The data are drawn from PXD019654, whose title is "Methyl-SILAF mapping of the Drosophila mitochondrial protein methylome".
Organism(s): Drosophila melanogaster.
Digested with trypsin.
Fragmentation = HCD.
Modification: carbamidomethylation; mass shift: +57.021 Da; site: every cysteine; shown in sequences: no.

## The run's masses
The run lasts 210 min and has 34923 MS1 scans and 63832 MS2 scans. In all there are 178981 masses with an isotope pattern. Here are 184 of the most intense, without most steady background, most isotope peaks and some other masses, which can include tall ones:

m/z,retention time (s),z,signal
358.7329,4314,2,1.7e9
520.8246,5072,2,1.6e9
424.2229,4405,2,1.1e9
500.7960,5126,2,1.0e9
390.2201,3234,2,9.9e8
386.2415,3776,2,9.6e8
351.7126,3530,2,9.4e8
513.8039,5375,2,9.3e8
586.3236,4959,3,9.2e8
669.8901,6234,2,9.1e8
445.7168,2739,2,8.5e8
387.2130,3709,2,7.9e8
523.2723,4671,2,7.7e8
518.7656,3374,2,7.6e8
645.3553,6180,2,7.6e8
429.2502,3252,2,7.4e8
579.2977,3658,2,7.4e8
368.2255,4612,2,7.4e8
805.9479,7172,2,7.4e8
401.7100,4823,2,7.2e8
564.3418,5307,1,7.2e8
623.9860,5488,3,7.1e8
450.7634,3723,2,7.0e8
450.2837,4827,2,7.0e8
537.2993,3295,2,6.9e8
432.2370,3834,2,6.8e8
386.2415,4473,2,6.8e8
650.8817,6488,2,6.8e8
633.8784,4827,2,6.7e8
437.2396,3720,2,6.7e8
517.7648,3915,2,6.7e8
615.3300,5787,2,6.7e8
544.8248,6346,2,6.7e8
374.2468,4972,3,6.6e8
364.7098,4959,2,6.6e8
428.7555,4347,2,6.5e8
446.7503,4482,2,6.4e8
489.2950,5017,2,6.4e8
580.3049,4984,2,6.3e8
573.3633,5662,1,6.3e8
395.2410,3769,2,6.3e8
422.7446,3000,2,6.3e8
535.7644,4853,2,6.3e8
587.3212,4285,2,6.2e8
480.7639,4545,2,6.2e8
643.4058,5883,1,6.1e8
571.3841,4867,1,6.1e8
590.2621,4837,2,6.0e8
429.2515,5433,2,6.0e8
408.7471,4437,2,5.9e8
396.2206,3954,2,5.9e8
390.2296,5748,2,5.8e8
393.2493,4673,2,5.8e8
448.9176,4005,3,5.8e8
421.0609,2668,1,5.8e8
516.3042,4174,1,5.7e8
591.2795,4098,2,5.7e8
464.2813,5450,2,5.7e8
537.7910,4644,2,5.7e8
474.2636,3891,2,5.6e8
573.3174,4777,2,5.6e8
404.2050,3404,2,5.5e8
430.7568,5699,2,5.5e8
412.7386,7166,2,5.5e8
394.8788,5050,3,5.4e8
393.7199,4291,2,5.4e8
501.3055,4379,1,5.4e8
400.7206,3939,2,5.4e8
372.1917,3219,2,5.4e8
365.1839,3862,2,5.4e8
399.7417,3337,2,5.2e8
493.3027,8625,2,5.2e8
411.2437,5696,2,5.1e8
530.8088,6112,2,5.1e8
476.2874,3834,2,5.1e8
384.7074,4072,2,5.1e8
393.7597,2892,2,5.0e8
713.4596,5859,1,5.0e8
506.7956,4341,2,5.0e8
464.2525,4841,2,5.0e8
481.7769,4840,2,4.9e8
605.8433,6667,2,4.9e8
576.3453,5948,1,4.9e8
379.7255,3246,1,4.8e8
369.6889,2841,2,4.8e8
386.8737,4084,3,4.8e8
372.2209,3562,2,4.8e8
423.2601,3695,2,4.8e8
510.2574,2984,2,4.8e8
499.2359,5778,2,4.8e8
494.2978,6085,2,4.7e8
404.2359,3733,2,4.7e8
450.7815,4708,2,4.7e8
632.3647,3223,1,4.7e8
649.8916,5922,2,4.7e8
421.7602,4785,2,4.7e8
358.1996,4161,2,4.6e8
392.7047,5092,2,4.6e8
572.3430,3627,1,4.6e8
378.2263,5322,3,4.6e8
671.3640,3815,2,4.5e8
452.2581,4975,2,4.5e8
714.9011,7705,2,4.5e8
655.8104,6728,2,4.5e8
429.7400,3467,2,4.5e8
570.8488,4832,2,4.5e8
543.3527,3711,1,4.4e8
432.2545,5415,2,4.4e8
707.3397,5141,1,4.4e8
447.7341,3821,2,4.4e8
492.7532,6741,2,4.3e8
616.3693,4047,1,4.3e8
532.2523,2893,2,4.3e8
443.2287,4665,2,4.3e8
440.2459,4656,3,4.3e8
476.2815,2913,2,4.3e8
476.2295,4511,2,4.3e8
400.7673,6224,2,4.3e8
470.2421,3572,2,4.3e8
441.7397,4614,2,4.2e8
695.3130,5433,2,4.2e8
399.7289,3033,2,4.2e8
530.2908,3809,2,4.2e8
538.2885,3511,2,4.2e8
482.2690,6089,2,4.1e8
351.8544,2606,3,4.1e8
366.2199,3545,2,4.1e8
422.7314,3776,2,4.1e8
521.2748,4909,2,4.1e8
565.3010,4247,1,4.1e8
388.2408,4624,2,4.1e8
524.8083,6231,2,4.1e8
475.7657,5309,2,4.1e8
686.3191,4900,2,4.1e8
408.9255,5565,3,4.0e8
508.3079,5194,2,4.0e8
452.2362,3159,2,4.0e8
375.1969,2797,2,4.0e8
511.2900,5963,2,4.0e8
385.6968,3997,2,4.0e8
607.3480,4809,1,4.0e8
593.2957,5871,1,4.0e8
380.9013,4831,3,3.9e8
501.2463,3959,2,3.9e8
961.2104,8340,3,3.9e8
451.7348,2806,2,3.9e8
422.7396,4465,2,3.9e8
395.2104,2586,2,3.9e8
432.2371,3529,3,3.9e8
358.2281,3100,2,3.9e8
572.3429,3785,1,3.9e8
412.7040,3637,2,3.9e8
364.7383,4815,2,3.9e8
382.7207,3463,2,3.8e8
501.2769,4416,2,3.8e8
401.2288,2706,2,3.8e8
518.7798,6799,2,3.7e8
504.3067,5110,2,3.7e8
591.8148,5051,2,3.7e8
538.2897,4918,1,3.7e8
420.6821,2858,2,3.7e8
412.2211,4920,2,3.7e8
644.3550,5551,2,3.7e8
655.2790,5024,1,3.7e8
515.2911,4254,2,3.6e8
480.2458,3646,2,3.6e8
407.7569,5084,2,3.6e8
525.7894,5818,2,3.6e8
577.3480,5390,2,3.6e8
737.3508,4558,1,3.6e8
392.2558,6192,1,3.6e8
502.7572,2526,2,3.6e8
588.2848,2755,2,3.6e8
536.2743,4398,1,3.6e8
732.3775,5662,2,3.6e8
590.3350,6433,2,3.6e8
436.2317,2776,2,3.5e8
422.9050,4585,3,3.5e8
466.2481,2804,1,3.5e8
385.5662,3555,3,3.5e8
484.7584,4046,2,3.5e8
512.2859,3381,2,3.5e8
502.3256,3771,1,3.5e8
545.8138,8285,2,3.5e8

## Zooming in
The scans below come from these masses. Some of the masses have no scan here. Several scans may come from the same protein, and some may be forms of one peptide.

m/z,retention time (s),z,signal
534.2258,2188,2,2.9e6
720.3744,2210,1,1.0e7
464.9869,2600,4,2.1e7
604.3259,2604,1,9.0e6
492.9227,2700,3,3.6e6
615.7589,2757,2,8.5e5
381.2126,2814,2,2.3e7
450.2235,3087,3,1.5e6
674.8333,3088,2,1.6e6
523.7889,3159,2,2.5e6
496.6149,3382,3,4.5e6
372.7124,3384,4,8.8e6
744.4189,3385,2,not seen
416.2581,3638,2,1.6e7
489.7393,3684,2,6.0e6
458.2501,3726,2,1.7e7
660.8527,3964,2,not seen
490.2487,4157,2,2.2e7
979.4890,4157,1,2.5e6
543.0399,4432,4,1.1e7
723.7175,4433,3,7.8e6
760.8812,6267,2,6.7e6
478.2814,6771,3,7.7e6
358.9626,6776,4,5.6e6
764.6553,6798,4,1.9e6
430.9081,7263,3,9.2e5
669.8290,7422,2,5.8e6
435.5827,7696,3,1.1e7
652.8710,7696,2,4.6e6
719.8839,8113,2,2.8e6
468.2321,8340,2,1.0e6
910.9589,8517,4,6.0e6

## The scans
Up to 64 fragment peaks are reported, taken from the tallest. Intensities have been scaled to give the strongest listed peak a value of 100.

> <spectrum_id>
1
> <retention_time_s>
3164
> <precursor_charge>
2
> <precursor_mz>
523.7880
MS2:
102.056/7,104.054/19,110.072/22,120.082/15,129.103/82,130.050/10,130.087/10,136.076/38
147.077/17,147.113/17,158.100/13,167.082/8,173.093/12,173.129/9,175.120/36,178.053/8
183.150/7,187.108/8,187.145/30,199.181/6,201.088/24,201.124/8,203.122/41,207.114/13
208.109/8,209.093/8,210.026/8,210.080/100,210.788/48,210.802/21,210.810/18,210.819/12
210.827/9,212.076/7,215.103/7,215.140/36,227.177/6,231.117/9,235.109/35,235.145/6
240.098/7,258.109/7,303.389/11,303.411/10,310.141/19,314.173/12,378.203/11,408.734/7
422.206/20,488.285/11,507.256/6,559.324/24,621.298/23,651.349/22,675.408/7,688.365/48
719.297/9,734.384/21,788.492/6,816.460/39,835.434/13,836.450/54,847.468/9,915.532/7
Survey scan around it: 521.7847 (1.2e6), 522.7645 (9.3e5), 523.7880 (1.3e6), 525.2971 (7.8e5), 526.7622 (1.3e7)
Marked peaks:
imm E: 102.06
imm M: 104.05
y1: 175.12
a2: 203.12
b2: 231.12
int. EAL: 314.17
y7^2: 408.73
y4: 488.29
y5: 559.32
y6: 688.37
y7: 816.46
y8: 915.53
Peptide: MVKEALAER
Confidence in the match: very high, 99%
From: Glycerol-3-phosphate dehydrogenase (Gpo1, Q7K569)

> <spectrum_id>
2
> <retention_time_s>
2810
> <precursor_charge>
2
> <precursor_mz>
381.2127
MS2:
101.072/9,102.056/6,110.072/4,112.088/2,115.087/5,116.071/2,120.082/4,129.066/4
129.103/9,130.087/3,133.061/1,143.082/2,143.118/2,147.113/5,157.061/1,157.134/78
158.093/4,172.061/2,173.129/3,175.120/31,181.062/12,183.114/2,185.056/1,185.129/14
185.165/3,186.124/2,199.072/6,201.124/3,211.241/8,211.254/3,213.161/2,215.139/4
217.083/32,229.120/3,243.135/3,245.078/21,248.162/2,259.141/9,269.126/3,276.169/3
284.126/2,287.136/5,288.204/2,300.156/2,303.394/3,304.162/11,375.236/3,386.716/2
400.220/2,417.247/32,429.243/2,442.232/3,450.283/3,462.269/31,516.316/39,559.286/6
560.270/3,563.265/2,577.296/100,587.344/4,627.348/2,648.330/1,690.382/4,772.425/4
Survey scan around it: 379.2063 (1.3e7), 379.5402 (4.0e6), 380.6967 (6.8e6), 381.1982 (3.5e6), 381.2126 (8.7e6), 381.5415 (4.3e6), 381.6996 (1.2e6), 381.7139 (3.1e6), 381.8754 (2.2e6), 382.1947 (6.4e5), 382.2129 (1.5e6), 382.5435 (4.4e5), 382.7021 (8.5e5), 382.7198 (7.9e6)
Marked peaks:
imm R-NH3: 112.09
a2: 157.13
y1-NH3: 158.09
int. VT-CO: 173.13
y1: 175.12
int. VT-H2O: 183.11
b2: 185.13
int. VT: 201.12
int. ID: 229.12
y2-NH3: 259.14
y2: 276.17
b3: 300.16
y3: 375.24
y4: 462.27
y5-H2O: 559.29
y5-NH3: 560.27
y5: 577.30
y6: 690.38
Peptide: AIDSVTR
Confidence in the match: low, 50%
Competing matches: ALDSVTR - low, 50%
From: Glycerol-3-phosphate dehydrogenase (Gpo1, Q7K569)

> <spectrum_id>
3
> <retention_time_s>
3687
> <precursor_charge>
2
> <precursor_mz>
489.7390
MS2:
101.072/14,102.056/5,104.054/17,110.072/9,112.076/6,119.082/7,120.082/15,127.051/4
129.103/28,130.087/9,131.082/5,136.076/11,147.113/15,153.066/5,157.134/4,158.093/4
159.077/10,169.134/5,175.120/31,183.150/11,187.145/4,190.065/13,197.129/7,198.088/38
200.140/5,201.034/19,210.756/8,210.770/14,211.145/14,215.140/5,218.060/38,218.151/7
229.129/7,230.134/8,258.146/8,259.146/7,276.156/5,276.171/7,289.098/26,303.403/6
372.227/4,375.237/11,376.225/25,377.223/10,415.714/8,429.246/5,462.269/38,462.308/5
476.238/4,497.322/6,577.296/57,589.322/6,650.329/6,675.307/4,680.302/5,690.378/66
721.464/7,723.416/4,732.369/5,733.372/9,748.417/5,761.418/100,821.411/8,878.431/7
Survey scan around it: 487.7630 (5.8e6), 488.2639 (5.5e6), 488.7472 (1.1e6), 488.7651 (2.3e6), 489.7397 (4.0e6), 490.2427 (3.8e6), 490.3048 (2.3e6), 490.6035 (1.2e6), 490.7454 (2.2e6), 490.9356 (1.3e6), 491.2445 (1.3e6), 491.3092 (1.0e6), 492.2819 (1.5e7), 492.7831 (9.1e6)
Marked peaks:
y1-NH3: 158.09
y1: 175.12
a2: 190.07
b2: 218.06
y2: 276.17
b3: 289.10
y3: 375.24
y4: 462.27
y5: 577.30
y6: 690.38
y7: 761.42
Peptide: GCALDSVTR
Confidence in the match: very high, 99%
From: Glycerol-3-phosphate dehydrogenase (Gpo1, Q7K569)

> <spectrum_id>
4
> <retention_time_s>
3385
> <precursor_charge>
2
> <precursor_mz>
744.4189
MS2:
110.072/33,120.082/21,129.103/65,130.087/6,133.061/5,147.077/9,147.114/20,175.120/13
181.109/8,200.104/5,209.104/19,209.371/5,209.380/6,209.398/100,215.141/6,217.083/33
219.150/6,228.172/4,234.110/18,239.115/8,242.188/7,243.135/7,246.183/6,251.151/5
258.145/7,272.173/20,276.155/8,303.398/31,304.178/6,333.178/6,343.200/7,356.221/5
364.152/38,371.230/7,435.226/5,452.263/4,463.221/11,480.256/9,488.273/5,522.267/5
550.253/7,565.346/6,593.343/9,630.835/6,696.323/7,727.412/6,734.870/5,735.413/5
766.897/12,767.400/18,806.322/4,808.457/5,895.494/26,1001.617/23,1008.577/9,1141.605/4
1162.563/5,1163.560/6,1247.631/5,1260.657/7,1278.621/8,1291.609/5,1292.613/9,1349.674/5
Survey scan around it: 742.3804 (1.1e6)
Marked peaks:
imm H: 110.07
imm F: 120.08
y1-H2O: 129.10
y1-NH3: 130.09
y1: 147.11
b2: 228.17
y2: 246.18
int. ISG: 258.15
b3: 343.20
a4: 452.26
b4: 480.26
a5: 565.35
b5: 593.34
y11^2: 630.84
prec-H2O^2: 735.41
y7: 808.46
y8: 895.49
y9: 1008.58
b10: 1141.61
y11: 1260.66
Peptide: VKDHISGKEFTVK
Confidence in the match: very high, 99%
From: Glycerol-3-phosphate dehydrogenase (Gpo1, Q7K569)

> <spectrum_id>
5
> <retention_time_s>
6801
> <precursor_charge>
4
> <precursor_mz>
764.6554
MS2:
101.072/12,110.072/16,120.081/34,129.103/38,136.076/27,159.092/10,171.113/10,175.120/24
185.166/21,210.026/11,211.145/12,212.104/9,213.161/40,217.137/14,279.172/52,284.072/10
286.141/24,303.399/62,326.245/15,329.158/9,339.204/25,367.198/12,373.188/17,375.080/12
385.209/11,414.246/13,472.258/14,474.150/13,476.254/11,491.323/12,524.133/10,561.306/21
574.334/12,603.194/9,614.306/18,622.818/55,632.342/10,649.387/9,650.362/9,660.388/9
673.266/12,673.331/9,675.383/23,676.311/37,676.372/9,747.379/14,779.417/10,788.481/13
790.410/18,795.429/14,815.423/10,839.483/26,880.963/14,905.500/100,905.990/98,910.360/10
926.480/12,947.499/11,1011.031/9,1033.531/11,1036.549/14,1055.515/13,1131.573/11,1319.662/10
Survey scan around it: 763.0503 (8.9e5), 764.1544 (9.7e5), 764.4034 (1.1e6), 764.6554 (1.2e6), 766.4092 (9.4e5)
Marked peaks:
imm Q: 101.07
imm W: 159.09
y1: 175.12
b3: 329.16
int. GDVL: 385.21
int. SGIR: 414.25
y5: 574.33
y11-NH3^2: 614.31
y11^2: 622.82
y6: 675.38
y7: 790.41
y26^3: 947.50
b19^2: 1011.03
y9: 1033.53
Peptide: RGDVLSAWSGIRPLVSDPNKDDTQSLAR selected as M+2
Confidence in the match: high, 90%
From: Glycerol-3-phosphate dehydrogenase (Gpo1, Q7K569)

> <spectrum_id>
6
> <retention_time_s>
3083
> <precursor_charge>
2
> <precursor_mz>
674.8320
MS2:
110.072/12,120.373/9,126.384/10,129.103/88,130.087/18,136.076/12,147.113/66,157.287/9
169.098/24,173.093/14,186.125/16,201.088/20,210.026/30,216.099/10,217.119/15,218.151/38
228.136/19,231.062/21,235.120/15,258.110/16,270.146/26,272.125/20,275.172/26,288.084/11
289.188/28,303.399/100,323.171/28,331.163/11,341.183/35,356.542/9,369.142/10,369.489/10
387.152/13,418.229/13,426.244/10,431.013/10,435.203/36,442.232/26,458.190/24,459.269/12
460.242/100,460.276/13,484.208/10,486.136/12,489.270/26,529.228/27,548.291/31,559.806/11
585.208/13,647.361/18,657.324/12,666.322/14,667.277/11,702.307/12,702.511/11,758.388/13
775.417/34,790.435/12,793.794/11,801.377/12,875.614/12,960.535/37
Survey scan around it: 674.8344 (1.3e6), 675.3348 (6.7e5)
Marked peaks:
y1-H2O: 129.10
y1-NH3: 130.09
y1: 147.11
int. GTG: 216.10
y2: 218.15
b2: 231.06
y3: 275.17
b3: 288.08
y4: 435.20
y5: 548.29
y11^2: 559.81
y6: 647.36
prec-NH3^2: 666.32
b7: 702.31
y7-NH3: 758.39
y7: 775.42
b8: 801.38
y9: 960.54
Peptide: DDGTGKQVLCGAK
Confidence in the match: very high, 99%
From: Glycerol-3-phosphate dehydrogenase (Gpo1, Q7K569)

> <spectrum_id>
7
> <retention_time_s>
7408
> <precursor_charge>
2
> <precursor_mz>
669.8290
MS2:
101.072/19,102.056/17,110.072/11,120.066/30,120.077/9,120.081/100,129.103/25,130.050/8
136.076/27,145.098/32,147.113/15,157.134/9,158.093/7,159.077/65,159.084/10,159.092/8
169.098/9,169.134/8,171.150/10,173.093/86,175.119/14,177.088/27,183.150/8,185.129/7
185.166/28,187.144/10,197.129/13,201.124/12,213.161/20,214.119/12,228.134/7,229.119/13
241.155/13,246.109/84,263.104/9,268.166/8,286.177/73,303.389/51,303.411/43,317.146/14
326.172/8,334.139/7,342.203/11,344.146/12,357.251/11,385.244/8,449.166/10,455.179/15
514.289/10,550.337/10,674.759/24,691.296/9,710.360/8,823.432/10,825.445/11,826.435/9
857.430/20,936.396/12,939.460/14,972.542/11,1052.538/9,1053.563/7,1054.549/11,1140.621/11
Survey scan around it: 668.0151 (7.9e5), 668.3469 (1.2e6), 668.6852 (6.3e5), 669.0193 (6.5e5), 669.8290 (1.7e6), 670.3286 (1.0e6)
Marked peaks:
y1-H2O: 102.06
y1: 120.07
imm F: 120.08
a2: 145.10
int. AL-CO: 157.13
y2-H2O: 159.08
b2: 173.09
y2: 177.09
int. AL: 185.13
int. LV-CO: 185.17
int. VE-CO: 201.12
int. LV: 213.16
int. VE: 229.12
y3-H2O: 246.11
int. DF: 263.10
b3-H2O: 268.17
b3: 286.18
y4-H2O: 317.15
int. DFA: 334.14
int. LVE: 342.20
int. LDD: 344.15
a4: 357.25
b4: 385.24
int. DDFA: 449.17
b5: 514.29
b8: 857.43
y9-H2O: 936.40
Peptide: TALVELDDFASGT
Confidence in the match: very high, 99%
From: Glycerol-3-phosphate dehydrogenase (Gpo1, Q7K569)

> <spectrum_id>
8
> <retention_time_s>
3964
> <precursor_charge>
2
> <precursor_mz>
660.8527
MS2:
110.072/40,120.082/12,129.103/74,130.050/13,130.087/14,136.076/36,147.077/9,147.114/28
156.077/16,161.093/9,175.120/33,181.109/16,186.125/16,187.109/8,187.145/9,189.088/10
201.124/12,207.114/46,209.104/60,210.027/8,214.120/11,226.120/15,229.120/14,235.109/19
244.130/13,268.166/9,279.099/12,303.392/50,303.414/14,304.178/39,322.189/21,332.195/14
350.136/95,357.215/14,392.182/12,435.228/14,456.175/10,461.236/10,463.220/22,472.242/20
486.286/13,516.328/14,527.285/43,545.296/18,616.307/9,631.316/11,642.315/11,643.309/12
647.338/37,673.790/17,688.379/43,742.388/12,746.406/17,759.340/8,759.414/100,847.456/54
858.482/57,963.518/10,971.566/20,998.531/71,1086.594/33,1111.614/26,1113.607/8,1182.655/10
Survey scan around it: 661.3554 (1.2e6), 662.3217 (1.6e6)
Marked peaks:
y1-H2O: 129.10
y1-NH3: 130.09
imm Y: 136.08
y1: 147.11
a2: 207.11
b2: 235.11
b3: 350.14
int. YDL: 392.18
a4: 435.23
b4: 463.22
y9^2: 486.29
y4: 516.33
y6: 688.38
y7-NH3: 742.39
y7: 759.41
y8: 858.48
y9: 971.57
y10: 1086.59
Peptide: AYDLVAGDRNVK
Confidence in the match: very high, 99%
From: Glycerol-3-phosphate dehydrogenase (Gpo1, Q7K569)

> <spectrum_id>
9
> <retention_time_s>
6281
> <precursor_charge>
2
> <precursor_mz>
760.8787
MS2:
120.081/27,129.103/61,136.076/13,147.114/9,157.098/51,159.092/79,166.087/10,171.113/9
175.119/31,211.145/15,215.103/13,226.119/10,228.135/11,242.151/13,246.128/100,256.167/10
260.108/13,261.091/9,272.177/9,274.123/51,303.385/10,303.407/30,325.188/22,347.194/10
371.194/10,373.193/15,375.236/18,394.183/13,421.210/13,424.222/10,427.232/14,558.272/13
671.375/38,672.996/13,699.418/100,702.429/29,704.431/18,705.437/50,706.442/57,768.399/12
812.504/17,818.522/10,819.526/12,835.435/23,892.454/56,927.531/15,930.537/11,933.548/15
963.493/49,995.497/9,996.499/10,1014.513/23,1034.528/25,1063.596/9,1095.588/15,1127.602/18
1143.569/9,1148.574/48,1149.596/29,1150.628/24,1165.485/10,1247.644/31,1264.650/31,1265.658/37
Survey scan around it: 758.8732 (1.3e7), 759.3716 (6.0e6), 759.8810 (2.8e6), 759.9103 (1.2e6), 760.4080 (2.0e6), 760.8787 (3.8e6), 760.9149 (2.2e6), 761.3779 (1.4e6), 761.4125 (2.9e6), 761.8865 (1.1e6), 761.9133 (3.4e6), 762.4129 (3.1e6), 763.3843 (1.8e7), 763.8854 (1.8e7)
Marked peaks:
imm F: 120.08
y1: 175.12
int. AGP: 226.12
a2: 246.13
b2: 274.12
b3: 373.19
y3: 375.24
b5: 558.27
y7: 835.44
y8: 892.45
y9: 963.49
y10: 1034.53
y11: 1148.57
y12: 1247.64
Peptide: CIVNAAGPFTDSIR
Confidence in the match: high, 90%
From: Glycerol-3-phosphate dehydrogenase (Gpo1, Q7K569)

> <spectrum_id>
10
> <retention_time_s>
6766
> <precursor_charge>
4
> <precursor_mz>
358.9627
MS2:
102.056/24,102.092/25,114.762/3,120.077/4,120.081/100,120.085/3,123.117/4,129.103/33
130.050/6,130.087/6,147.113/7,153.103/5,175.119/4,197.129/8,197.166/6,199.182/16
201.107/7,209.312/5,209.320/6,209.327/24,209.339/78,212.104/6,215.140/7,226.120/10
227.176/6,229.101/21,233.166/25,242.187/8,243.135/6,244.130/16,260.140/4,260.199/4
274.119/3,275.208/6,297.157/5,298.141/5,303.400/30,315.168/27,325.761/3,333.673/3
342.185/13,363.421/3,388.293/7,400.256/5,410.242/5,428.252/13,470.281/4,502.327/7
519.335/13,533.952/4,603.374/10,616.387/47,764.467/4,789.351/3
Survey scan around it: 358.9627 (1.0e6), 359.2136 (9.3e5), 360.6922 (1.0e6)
Marked peaks:
imm E: 102.06
imm F: 120.08
y1-H2O: 129.10
y1-NH3: 130.09
y1: 147.11
b2-H2O: 226.12
b2: 244.13
y2: 275.21
b3-H2O: 297.16
b3-NH3: 298.14
b3: 315.17
int. PML: 342.19
y3: 388.29
a4: 400.26
b4-H2O: 410.24
b4: 428.25
int. PMLK: 470.28
y4: 519.34
y5: 616.39
Peptide: KDALELFPMLKK
Confidence in the match: very high, 99%
From: Glycerol-3-phosphate dehydrogenase (Gpo1, Q7K569)

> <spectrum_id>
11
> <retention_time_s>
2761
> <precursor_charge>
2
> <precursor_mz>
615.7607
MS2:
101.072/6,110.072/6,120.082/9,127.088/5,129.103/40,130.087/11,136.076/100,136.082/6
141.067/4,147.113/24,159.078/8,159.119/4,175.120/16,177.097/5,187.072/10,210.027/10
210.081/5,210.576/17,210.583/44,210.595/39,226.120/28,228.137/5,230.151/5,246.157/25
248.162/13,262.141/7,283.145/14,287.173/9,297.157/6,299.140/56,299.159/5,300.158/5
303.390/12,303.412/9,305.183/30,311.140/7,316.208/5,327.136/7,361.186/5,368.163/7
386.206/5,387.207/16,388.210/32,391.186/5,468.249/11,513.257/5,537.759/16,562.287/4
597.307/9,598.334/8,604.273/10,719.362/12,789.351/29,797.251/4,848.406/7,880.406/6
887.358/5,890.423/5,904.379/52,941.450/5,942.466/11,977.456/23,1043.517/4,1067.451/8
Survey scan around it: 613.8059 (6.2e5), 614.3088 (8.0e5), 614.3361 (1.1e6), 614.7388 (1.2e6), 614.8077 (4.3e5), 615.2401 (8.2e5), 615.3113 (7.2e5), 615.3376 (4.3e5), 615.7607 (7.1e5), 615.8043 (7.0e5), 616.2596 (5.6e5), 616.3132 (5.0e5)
Marked peaks:
imm Q: 101.07
imm Y: 136.08
y1: 175.12
y2: 246.16
a2: 299.14
b2: 327.14
y3: 361.19
y5: 604.27
y7: 789.35
y8-NH3: 887.36
y8: 904.38
y9: 1067.45
Peptide: YYDGQQDDAR
Confidence in the match: very high, 99%
From: Glycerol-3-phosphate dehydrogenase (Gpo1, Q7K569)

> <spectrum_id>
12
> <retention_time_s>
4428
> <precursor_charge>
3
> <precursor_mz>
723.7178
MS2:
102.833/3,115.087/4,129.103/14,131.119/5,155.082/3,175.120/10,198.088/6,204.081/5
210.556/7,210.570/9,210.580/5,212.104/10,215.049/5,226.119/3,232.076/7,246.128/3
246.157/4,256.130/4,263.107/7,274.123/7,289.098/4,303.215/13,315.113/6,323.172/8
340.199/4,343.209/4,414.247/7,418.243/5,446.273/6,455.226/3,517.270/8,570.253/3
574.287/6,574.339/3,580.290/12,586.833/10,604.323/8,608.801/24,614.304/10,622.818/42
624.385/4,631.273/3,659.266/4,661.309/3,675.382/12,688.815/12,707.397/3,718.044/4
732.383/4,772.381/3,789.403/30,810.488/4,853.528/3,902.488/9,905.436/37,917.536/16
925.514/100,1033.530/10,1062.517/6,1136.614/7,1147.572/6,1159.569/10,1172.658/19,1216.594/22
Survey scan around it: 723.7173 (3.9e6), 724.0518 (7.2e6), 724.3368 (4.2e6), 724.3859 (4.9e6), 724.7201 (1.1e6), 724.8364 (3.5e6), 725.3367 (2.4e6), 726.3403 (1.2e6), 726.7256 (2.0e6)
Marked peaks:
y1: 175.12
int. PN: 212.10
y2: 246.16
int. PNK: 340.20
b4: 414.25
y4: 446.27
int. DPNK: 455.23
y9^2: 517.27
int. PNKDD: 570.25
y10^2: 574.29
y11-NH3^2: 614.30
y11^2: 622.82
b6: 624.39
y6: 675.38
prec-NH3^3: 718.04
b15-H2O^2: 789.40
b8: 810.49
y8: 905.44
b9: 925.51
y9: 1033.53
b11: 1136.61
y10: 1147.57
Peptide: SGIRPLVSDPNKDDTQSLAR
Confidence in the match: very high, 99%
From: Glycerol-3-phosphate dehydrogenase (Gpo1, Q7K569)

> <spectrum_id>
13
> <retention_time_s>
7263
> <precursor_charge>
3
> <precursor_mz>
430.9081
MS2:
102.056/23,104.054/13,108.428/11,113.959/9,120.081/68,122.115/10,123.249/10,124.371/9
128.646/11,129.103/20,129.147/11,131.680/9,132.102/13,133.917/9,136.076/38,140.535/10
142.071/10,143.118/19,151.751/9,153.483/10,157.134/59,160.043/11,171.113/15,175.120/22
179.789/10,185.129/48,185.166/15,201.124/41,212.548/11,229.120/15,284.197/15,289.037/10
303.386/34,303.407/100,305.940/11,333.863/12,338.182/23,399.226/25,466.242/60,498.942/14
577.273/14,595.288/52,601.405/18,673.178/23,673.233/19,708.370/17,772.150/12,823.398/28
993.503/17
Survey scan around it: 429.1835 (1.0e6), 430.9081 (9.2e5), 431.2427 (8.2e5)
Marked peaks:
imm E: 102.06
imm Y: 136.08
a2: 157.13
y1: 175.12
b2: 185.13
int. ILG: 284.20
y2: 338.18
int. LGLD: 399.23
y3: 466.24
y4-H2O: 577.27
y4: 595.29
y5: 708.37
y6: 823.40
y8: 993.50
Peptide: AILGLDLEQYR
Confidence in the match: very high, 99%
From: Glycerol-3-phosphate dehydrogenase (Gpo1, Q7K569)

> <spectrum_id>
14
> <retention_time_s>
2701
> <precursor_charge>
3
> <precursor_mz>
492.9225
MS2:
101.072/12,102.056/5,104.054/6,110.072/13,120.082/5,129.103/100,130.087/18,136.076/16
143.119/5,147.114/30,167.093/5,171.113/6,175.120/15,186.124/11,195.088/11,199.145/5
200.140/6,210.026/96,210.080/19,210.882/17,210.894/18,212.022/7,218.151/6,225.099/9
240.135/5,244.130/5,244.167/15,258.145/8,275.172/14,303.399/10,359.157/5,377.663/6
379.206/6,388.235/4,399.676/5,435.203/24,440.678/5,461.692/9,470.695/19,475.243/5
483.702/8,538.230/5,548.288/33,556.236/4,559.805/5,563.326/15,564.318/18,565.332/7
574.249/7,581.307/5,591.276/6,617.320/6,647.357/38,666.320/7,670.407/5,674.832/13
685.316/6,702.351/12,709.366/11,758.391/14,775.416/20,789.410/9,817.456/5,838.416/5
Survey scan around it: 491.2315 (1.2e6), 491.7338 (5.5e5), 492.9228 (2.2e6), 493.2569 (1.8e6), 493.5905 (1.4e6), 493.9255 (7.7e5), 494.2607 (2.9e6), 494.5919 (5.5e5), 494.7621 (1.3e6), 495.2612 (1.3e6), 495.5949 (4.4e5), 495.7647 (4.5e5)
Compared with scan 6, this peptide measures about 128.10 Da heavier. The peaks in common include scan 6's y1, y2, y3, y4, y5, y6, y7 and y11^2. Shifted by that mass: scan 6's b2 to 359.16 (b3 here).
Marked peaks:
imm Q: 101.07
y1-H2O: 129.10
y1-NH3: 130.09
y1: 147.11
y2-H2O: 200.14
y2: 218.15
b2: 244.13
y3-NH3: 258.15
y3: 275.17
b3: 359.16
y4: 435.20
y5: 548.29
b6-H2O: 556.24
y11^2: 559.81
b6: 574.25
y12^2: 617.32
y6: 647.36
y13-NH3^2: 666.32
y13^2: 674.83
b7-NH3: 685.32
b7: 702.35
y7-NH3: 758.39
y7: 775.42
Peptide: KDDGTGKQVLCGAK
Confidence in the match: very high, 99%
From: Glycerol-3-phosphate dehydrogenase (Gpo1, Q7K569)

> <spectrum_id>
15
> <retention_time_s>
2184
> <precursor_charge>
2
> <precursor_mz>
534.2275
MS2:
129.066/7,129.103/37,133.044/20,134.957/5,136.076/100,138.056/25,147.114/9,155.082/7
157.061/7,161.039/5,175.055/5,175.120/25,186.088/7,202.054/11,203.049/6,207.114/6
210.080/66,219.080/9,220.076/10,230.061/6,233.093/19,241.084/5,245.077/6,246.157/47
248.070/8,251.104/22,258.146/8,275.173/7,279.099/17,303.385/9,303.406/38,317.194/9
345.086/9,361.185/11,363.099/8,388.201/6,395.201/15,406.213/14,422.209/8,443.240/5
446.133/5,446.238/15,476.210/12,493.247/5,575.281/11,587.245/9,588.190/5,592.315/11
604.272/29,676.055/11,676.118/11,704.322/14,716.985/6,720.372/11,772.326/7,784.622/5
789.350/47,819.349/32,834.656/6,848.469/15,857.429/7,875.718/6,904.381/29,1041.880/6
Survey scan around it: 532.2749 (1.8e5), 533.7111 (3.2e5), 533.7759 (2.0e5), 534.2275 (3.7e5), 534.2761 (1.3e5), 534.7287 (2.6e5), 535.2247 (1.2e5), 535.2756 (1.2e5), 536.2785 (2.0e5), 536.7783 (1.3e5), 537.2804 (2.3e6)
Compared with scan 11, this peptide measures about 163.07 Da lighter. Recurring here: that scan's y1, y2, y3, y5, y7 and y8.
Marked peaks:
imm Y: 136.08
y1: 175.12
y2: 246.16
a2: 251.10
b2: 279.10
y3: 361.19
y4: 476.21
y5-NH3: 587.25
y5: 604.27
y7-NH3: 772.33
y7: 789.35
y8: 904.38
Peptide: YDGQQDDAR
Confidence in the match: very high, 99%
From: Glycerol-3-phosphate dehydrogenase (Gpo1, Q7K569)

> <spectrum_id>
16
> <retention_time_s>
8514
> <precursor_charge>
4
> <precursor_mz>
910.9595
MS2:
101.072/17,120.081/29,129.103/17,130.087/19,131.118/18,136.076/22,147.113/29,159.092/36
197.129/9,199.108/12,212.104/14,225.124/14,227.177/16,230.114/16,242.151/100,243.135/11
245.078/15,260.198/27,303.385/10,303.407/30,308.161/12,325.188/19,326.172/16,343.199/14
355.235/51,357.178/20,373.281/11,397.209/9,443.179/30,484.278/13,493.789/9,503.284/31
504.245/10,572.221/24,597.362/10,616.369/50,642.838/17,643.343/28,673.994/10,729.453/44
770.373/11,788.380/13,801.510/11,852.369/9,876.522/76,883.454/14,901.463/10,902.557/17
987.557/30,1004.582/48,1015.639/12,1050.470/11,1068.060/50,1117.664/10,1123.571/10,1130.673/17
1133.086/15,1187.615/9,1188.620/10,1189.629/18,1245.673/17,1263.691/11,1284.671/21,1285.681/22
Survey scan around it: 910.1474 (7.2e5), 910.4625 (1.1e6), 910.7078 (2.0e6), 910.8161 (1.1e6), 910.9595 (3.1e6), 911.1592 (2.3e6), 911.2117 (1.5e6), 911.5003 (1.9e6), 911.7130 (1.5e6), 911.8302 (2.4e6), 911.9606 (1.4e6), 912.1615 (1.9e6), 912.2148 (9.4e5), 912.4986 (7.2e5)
Marked peaks:
a1: 101.07
imm F: 120.08
y1-H2O: 129.10
y1-NH3: 130.09
y1: 147.11
int. PT: 199.11
b2-H2O: 212.10
int. EI-H2O: 225.12
int. IL: 227.18
b2: 230.11
int. IQ: 242.15
int. EI: 243.14
int. ED: 245.08
y2: 260.20
b3-H2O: 325.19
b3-NH3: 326.17
b3: 343.20
int. LNE: 357.18
b4-NH3: 397.21
int. PTED: 443.18
y8-H2O^2: 493.79
y4: 503.28
int. PTEDE: 572.22
y5: 616.37
y6: 729.45
b8-H2O: 770.37
b8: 788.38
y7: 876.52
b9-H2O: 883.45
b9: 901.46
y8-NH3: 987.56
y8: 1004.58
y9: 1117.66
Peptide: QTIAGTTDLPCEITHNPTPTEDEIQFILNEIK selected as M+2
Confidence in the match: high, 85%
From: Glycerol-3-phosphate dehydrogenase (Gpo1, Q7K569)

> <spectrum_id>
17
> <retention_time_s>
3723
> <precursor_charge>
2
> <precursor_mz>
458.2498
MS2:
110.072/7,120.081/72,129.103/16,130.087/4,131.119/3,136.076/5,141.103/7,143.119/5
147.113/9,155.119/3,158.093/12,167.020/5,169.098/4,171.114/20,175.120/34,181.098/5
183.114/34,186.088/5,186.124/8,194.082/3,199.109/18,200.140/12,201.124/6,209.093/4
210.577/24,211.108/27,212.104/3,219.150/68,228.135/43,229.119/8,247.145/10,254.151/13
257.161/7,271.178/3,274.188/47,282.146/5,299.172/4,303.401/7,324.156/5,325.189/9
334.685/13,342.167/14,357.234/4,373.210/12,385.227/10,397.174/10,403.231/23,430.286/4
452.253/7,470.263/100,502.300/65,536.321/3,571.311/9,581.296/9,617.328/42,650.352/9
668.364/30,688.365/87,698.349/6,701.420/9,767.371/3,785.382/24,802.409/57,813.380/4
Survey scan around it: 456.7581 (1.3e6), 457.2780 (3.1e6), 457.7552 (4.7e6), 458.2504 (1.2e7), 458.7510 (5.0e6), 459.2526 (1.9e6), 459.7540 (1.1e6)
Marked peaks:
y1-NH3: 158.09
y1: 175.12
int. NA: 186.09
a2: 200.14
int. VE-CO: 201.12
b2-NH3: 211.11
b2: 228.14
int. VE: 229.12
y2-NH3: 257.16
a3: 271.18
y2: 274.19
b3-NH3: 282.15
b3: 299.17
b4-NH3: 397.17
y3: 403.23
y4: 502.30
y5: 617.33
y6: 688.37
y7-NH3: 785.38
y7: 802.41
Peptide: LNADVEVR
Confidence in the match: very high, 99%
From: Glycerol-3-phosphate dehydrogenase (Gpo1, Q7K569)

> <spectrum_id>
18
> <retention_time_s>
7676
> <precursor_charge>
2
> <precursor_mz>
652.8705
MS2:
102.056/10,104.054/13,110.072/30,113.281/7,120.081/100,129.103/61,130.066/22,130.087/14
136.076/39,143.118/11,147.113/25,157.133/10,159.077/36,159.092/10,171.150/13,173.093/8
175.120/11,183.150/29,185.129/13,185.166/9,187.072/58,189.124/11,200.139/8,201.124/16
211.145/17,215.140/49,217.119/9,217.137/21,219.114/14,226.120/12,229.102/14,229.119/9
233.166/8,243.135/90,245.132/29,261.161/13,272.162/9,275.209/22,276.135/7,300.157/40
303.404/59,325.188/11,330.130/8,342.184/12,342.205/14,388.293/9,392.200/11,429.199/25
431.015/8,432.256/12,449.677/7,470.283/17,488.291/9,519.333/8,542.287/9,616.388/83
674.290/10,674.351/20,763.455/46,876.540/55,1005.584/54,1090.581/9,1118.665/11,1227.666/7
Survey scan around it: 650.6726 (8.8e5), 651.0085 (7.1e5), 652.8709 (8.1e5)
Relative to scan 10, this peptide measures about 128.10 Da lighter. Shared peaks include that scan's y1, y2, y3, y4 and y5. Shifted by that mass: that scan's b3 to 187.07 (b2 here), b4 to 300.16 (b3 here).
Marked peaks:
imm E: 102.06
imm M: 104.05
imm F: 120.08
y1-H2O: 129.10
y1-NH3: 130.09
y1: 147.11
int. AL-CO: 157.13
a2: 159.08
int. AL: 185.13
b2: 187.07
int. LE-CO: 215.14
int. ML-CO: 217.14
int. PM: 229.10
int. LF-CO: 233.17
int. LE: 243.14
int. ML: 245.13
int. LF: 261.16
a3: 272.16
y2: 275.21
b3: 300.16
int. PML: 342.18
y3: 388.29
b4: 429.20
int. PMLK: 470.28
y4: 519.33
b5: 542.29
y5: 616.39
y6: 763.46
y7: 876.54
y8: 1005.58
y9: 1118.67
Peptide: DALELFPMLKK
Confidence in the match: very high, 99%
From: Glycerol-3-phosphate dehydrogenase (Gpo1, Q7K569)

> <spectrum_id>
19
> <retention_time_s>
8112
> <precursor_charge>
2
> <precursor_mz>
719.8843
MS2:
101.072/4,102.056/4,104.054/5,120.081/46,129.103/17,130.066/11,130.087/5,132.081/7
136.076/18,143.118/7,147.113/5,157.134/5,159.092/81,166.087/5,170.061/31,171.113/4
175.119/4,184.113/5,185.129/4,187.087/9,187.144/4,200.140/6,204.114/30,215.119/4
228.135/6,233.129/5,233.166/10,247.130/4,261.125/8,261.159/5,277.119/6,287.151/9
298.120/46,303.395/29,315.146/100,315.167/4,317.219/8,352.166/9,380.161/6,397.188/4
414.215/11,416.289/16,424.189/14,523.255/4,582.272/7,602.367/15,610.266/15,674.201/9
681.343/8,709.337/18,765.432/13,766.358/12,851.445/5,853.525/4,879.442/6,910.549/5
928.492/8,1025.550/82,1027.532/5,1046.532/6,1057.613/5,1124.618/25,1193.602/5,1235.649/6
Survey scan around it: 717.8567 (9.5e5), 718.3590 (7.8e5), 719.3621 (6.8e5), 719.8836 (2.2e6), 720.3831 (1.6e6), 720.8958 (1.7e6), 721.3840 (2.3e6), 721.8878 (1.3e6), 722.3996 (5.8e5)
Marked peaks:
imm Q: 101.07
y1-H2O: 129.10
y1-NH3: 130.09
imm Y: 136.08
int. GI-CO: 143.12
y1: 147.11
imm W: 159.09
int. GI: 171.11
int. QV-CO: 200.14
int. QV: 228.14
int. PY-CO: 233.13
int. PY: 261.13
a2: 287.15
b2-NH3: 298.12
b2: 315.15
y3: 317.22
b3-NH3: 397.19
b3: 414.22
y4: 416.29
int. PYY: 424.19
int. VPYY: 523.26
y5: 602.37
int. PYYW: 610.27
int. PYYWV: 709.34
y6: 765.43
int. PYYWVG: 766.36
y7: 928.49
y8: 1025.55
y9: 1124.62
y10-NH3: 1235.65
Peptide: WQVPYYWVGIK
Confidence in the match: very high, 99%
From: Glycerol-3-phosphate dehydrogenase (Gpo1, Q7K569)

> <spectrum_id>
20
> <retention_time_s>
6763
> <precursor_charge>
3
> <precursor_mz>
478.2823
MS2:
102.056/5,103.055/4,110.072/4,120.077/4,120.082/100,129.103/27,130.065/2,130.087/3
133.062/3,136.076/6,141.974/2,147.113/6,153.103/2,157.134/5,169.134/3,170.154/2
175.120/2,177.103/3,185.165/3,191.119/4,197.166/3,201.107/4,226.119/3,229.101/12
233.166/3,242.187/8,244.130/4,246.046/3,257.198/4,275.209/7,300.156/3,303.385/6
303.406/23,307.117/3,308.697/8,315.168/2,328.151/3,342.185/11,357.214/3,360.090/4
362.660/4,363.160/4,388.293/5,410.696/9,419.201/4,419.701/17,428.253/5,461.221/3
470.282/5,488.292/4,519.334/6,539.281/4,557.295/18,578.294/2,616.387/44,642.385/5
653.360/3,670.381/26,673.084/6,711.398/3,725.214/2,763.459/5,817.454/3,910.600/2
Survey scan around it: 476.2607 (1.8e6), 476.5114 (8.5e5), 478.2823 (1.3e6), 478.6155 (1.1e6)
Same neutral mass as scan 10, at another charge and at about the same time. The peaks in common include that scan's b2, b3, b4, y1, y2, y3, y4 and y5.
Marked peaks:
imm E: 102.06
imm F: 120.08
y1-H2O: 129.10
y1-NH3: 130.09
y1: 147.11
int. PM-CO: 201.11
b2-H2O: 226.12
int. PM: 229.10
int. LK: 242.19
b2: 244.13
y2-H2O: 257.20
y2: 275.21
int. DAL: 300.16
y5^2: 308.70
b3: 315.17
int. PML: 342.19
y3: 388.29
b4: 428.25
int. PMLK: 470.28
y4: 519.33
b5-H2O: 539.28
b5: 557.30
y5: 616.39
a6: 642.39
b6: 670.38
y6: 763.46
b7: 817.45
Peptide: KDALELFPMLKK
Confidence in the match: very high, 99%
From: Glycerol-3-phosphate dehydrogenase (Gpo1, Q7K569)

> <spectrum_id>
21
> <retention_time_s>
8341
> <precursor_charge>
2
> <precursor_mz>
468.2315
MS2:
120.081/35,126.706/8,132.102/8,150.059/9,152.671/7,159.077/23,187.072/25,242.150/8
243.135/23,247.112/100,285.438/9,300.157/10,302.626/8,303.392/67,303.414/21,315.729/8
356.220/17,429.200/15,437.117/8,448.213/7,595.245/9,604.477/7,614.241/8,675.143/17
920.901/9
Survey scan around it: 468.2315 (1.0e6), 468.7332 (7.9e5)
Relative to scan 18, the neutral mass is about 369.28 Da lighter. Recurring here: scan 18's b2, b3 and b4. Shifted by that mass: that scan's y4 to 150.06 (y1 here), y5 to 247.11 (y2 here).
Marked peaks:
imm F: 120.08
y1: 150.06
a2: 159.08
b2: 187.07
int. LE: 243.14
y2: 247.11
b3: 300.16
int. LEL: 356.22
b4: 429.20
Peptide: DALELFPM
Confidence in the match: very high, 99%
From: Glycerol-3-phosphate dehydrogenase (Gpo1, Q7K569)

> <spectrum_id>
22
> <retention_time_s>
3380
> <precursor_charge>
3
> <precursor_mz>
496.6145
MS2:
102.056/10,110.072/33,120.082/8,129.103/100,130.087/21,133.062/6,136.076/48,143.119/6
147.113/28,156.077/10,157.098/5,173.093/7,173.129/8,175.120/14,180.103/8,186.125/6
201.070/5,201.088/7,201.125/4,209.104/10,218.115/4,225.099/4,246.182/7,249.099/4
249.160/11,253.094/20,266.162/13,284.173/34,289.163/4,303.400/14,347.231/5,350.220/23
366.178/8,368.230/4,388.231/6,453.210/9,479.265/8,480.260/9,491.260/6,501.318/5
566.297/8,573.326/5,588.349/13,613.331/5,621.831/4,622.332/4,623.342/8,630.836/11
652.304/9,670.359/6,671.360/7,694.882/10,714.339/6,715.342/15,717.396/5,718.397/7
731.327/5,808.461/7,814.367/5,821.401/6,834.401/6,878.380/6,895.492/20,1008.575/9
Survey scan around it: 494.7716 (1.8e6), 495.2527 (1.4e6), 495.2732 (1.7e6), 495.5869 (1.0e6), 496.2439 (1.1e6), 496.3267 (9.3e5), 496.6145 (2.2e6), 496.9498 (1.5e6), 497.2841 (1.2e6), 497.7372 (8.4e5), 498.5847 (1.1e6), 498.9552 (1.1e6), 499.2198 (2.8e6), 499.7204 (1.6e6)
The same neutral mass as scan 4, at another charge and at about the same time. Recurring here: scan 4's b4, y1, y2, y7, y8, y9 and y11^2.
Marked peaks:
imm E: 102.06
imm H: 110.07
imm F: 120.08
y1-H2O: 129.10
y1-NH3: 130.09
y1: 147.11
y2: 246.18
y3: 347.23
int. DHI: 366.18
int. DHIS: 453.21
b4: 480.26
y10^2: 573.33
b11^2: 621.83
b11^2 isotope: 622.33
y5: 623.34
y11^2: 630.84
b12^2: 671.36
y12^2: 694.88
y7: 808.46
y8: 895.49
y9: 1008.58
Peptide: VKDHISGKEFTVK
Confidence in the match: very high, 99%
From: Glycerol-3-phosphate dehydrogenase (Gpo1, Q7K569)

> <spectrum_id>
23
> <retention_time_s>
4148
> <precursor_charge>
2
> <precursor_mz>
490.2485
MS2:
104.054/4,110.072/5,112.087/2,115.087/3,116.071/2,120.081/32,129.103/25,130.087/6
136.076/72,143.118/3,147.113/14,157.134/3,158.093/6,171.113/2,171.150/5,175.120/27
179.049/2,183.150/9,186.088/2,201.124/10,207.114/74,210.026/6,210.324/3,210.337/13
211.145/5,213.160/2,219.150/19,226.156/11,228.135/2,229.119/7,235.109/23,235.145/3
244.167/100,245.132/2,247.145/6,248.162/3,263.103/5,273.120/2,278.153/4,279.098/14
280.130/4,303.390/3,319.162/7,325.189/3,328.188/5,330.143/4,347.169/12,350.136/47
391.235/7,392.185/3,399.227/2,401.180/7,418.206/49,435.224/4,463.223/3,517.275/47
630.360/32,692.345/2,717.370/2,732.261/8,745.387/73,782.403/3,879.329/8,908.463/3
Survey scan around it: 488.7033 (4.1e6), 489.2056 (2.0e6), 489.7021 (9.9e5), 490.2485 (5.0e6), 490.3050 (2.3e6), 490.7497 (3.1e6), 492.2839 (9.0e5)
Relative to scan 8, this peptide measures about 341.21 Da lighter. The peaks in common include scan 8's b2, b3 and b4. Shifted by that mass: scan 8's y4 to 175.12 (y1 here), y6 to 347.17 (y3 here), y7 to 418.21 (y4 here), y8 to 517.28 (y5 here), y9 to 630.36 (y6 here).
Marked peaks:
imm R-NH3: 112.09
imm Y: 136.08
int. VA-CO: 143.12
y1-NH3: 158.09
int. VA: 171.11
y1: 175.12
int. DL-CO: 201.12
a2: 207.11
int. LV: 213.16
int. VAG: 228.14
int. DL: 229.12
b2: 235.11
y2-NH3: 273.12
int. YD: 279.10
int. DLV: 328.19
y3-NH3: 330.14
y3: 347.17
b3: 350.14
int. YDL: 392.19
int. DLVA: 399.23
y4-NH3: 401.18
y4: 418.21
a4: 435.22
b4: 463.22
y5: 517.28
y6: 630.36
y7: 745.39
Peptide: AYDLVAGDR
Confidence in the match: very high, 99%
From: Glycerol-3-phosphate dehydrogenase (Gpo1, Q7K569)

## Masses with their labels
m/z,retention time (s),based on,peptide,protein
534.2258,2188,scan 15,YDGQQDDAR,Gpo1
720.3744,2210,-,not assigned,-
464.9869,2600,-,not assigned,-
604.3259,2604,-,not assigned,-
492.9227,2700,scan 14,KDDGTGKQVLCGAK,Gpo1
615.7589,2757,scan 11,YYDGQQDDAR,Gpo1
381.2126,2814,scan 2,AIDSVTR (I or L uncertain),Gpo1
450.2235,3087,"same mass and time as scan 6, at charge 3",DDGTGKQVLCGAK,Gpo1
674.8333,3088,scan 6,DDGTGKQVLCGAK,Gpo1
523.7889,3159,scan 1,MVKEALAER,Gpo1
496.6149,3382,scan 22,VKDHISGKEFTVK,Gpo1
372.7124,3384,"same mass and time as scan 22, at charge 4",VKDHISGKEFTVK,Gpo1
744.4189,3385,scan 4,VKDHISGKEFTVK,Gpo1
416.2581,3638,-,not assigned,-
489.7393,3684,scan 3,GCALDSVTR,Gpo1
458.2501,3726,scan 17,LNADVEVR,Gpo1
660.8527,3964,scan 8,AYDLVAGDRNVK,Gpo1
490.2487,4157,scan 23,AYDLVAGDR,Gpo1
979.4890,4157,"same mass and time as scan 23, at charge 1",AYDLVAGDR,Gpo1
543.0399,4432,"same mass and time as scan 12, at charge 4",SGIRPLVSDPNKDDTQSLAR,Gpo1
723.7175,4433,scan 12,SGIRPLVSDPNKDDTQSLAR,Gpo1
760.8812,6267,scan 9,CIVNAAGPFTDSIR,Gpo1
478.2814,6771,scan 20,KDALELFPMLKK,Gpo1
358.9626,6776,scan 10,KDALELFPMLKK,Gpo1
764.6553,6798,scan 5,RGDVLSAWSGIRPLVSDPNKDDTQSLAR selected as M+2,Gpo1
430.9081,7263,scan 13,AILGLDLEQYR,Gpo1
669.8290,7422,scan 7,TALVELDDFASGT,Gpo1
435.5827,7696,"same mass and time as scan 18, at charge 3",DALELFPMLKK,Gpo1
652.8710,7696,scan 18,DALELFPMLKK,Gpo1
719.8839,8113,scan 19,WQVPYYWVGIK,Gpo1
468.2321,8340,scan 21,DALELFPM,Gpo1
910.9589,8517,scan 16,QTIAGTTDLPCEITHNPTPTEDEIQFILNEIK selected as M+2,Gpo1

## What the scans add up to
- Scans 1, 2, 3, 4, 5, 6, 7, 8, 9, 10, 11, 12, 13, 14, 15, 16, 17, 18, 19, 20, 21, 22 and 23: 21 peptides of Glycerol-3-phosphate dehydrogenase (Gpo1, Q7K569). These scans cover residues 77-85, 89-101, 119-138, 162-184, 192-203, 212-221, 249-275, 278-291, 342-373 and 376-411 of its 724 residues.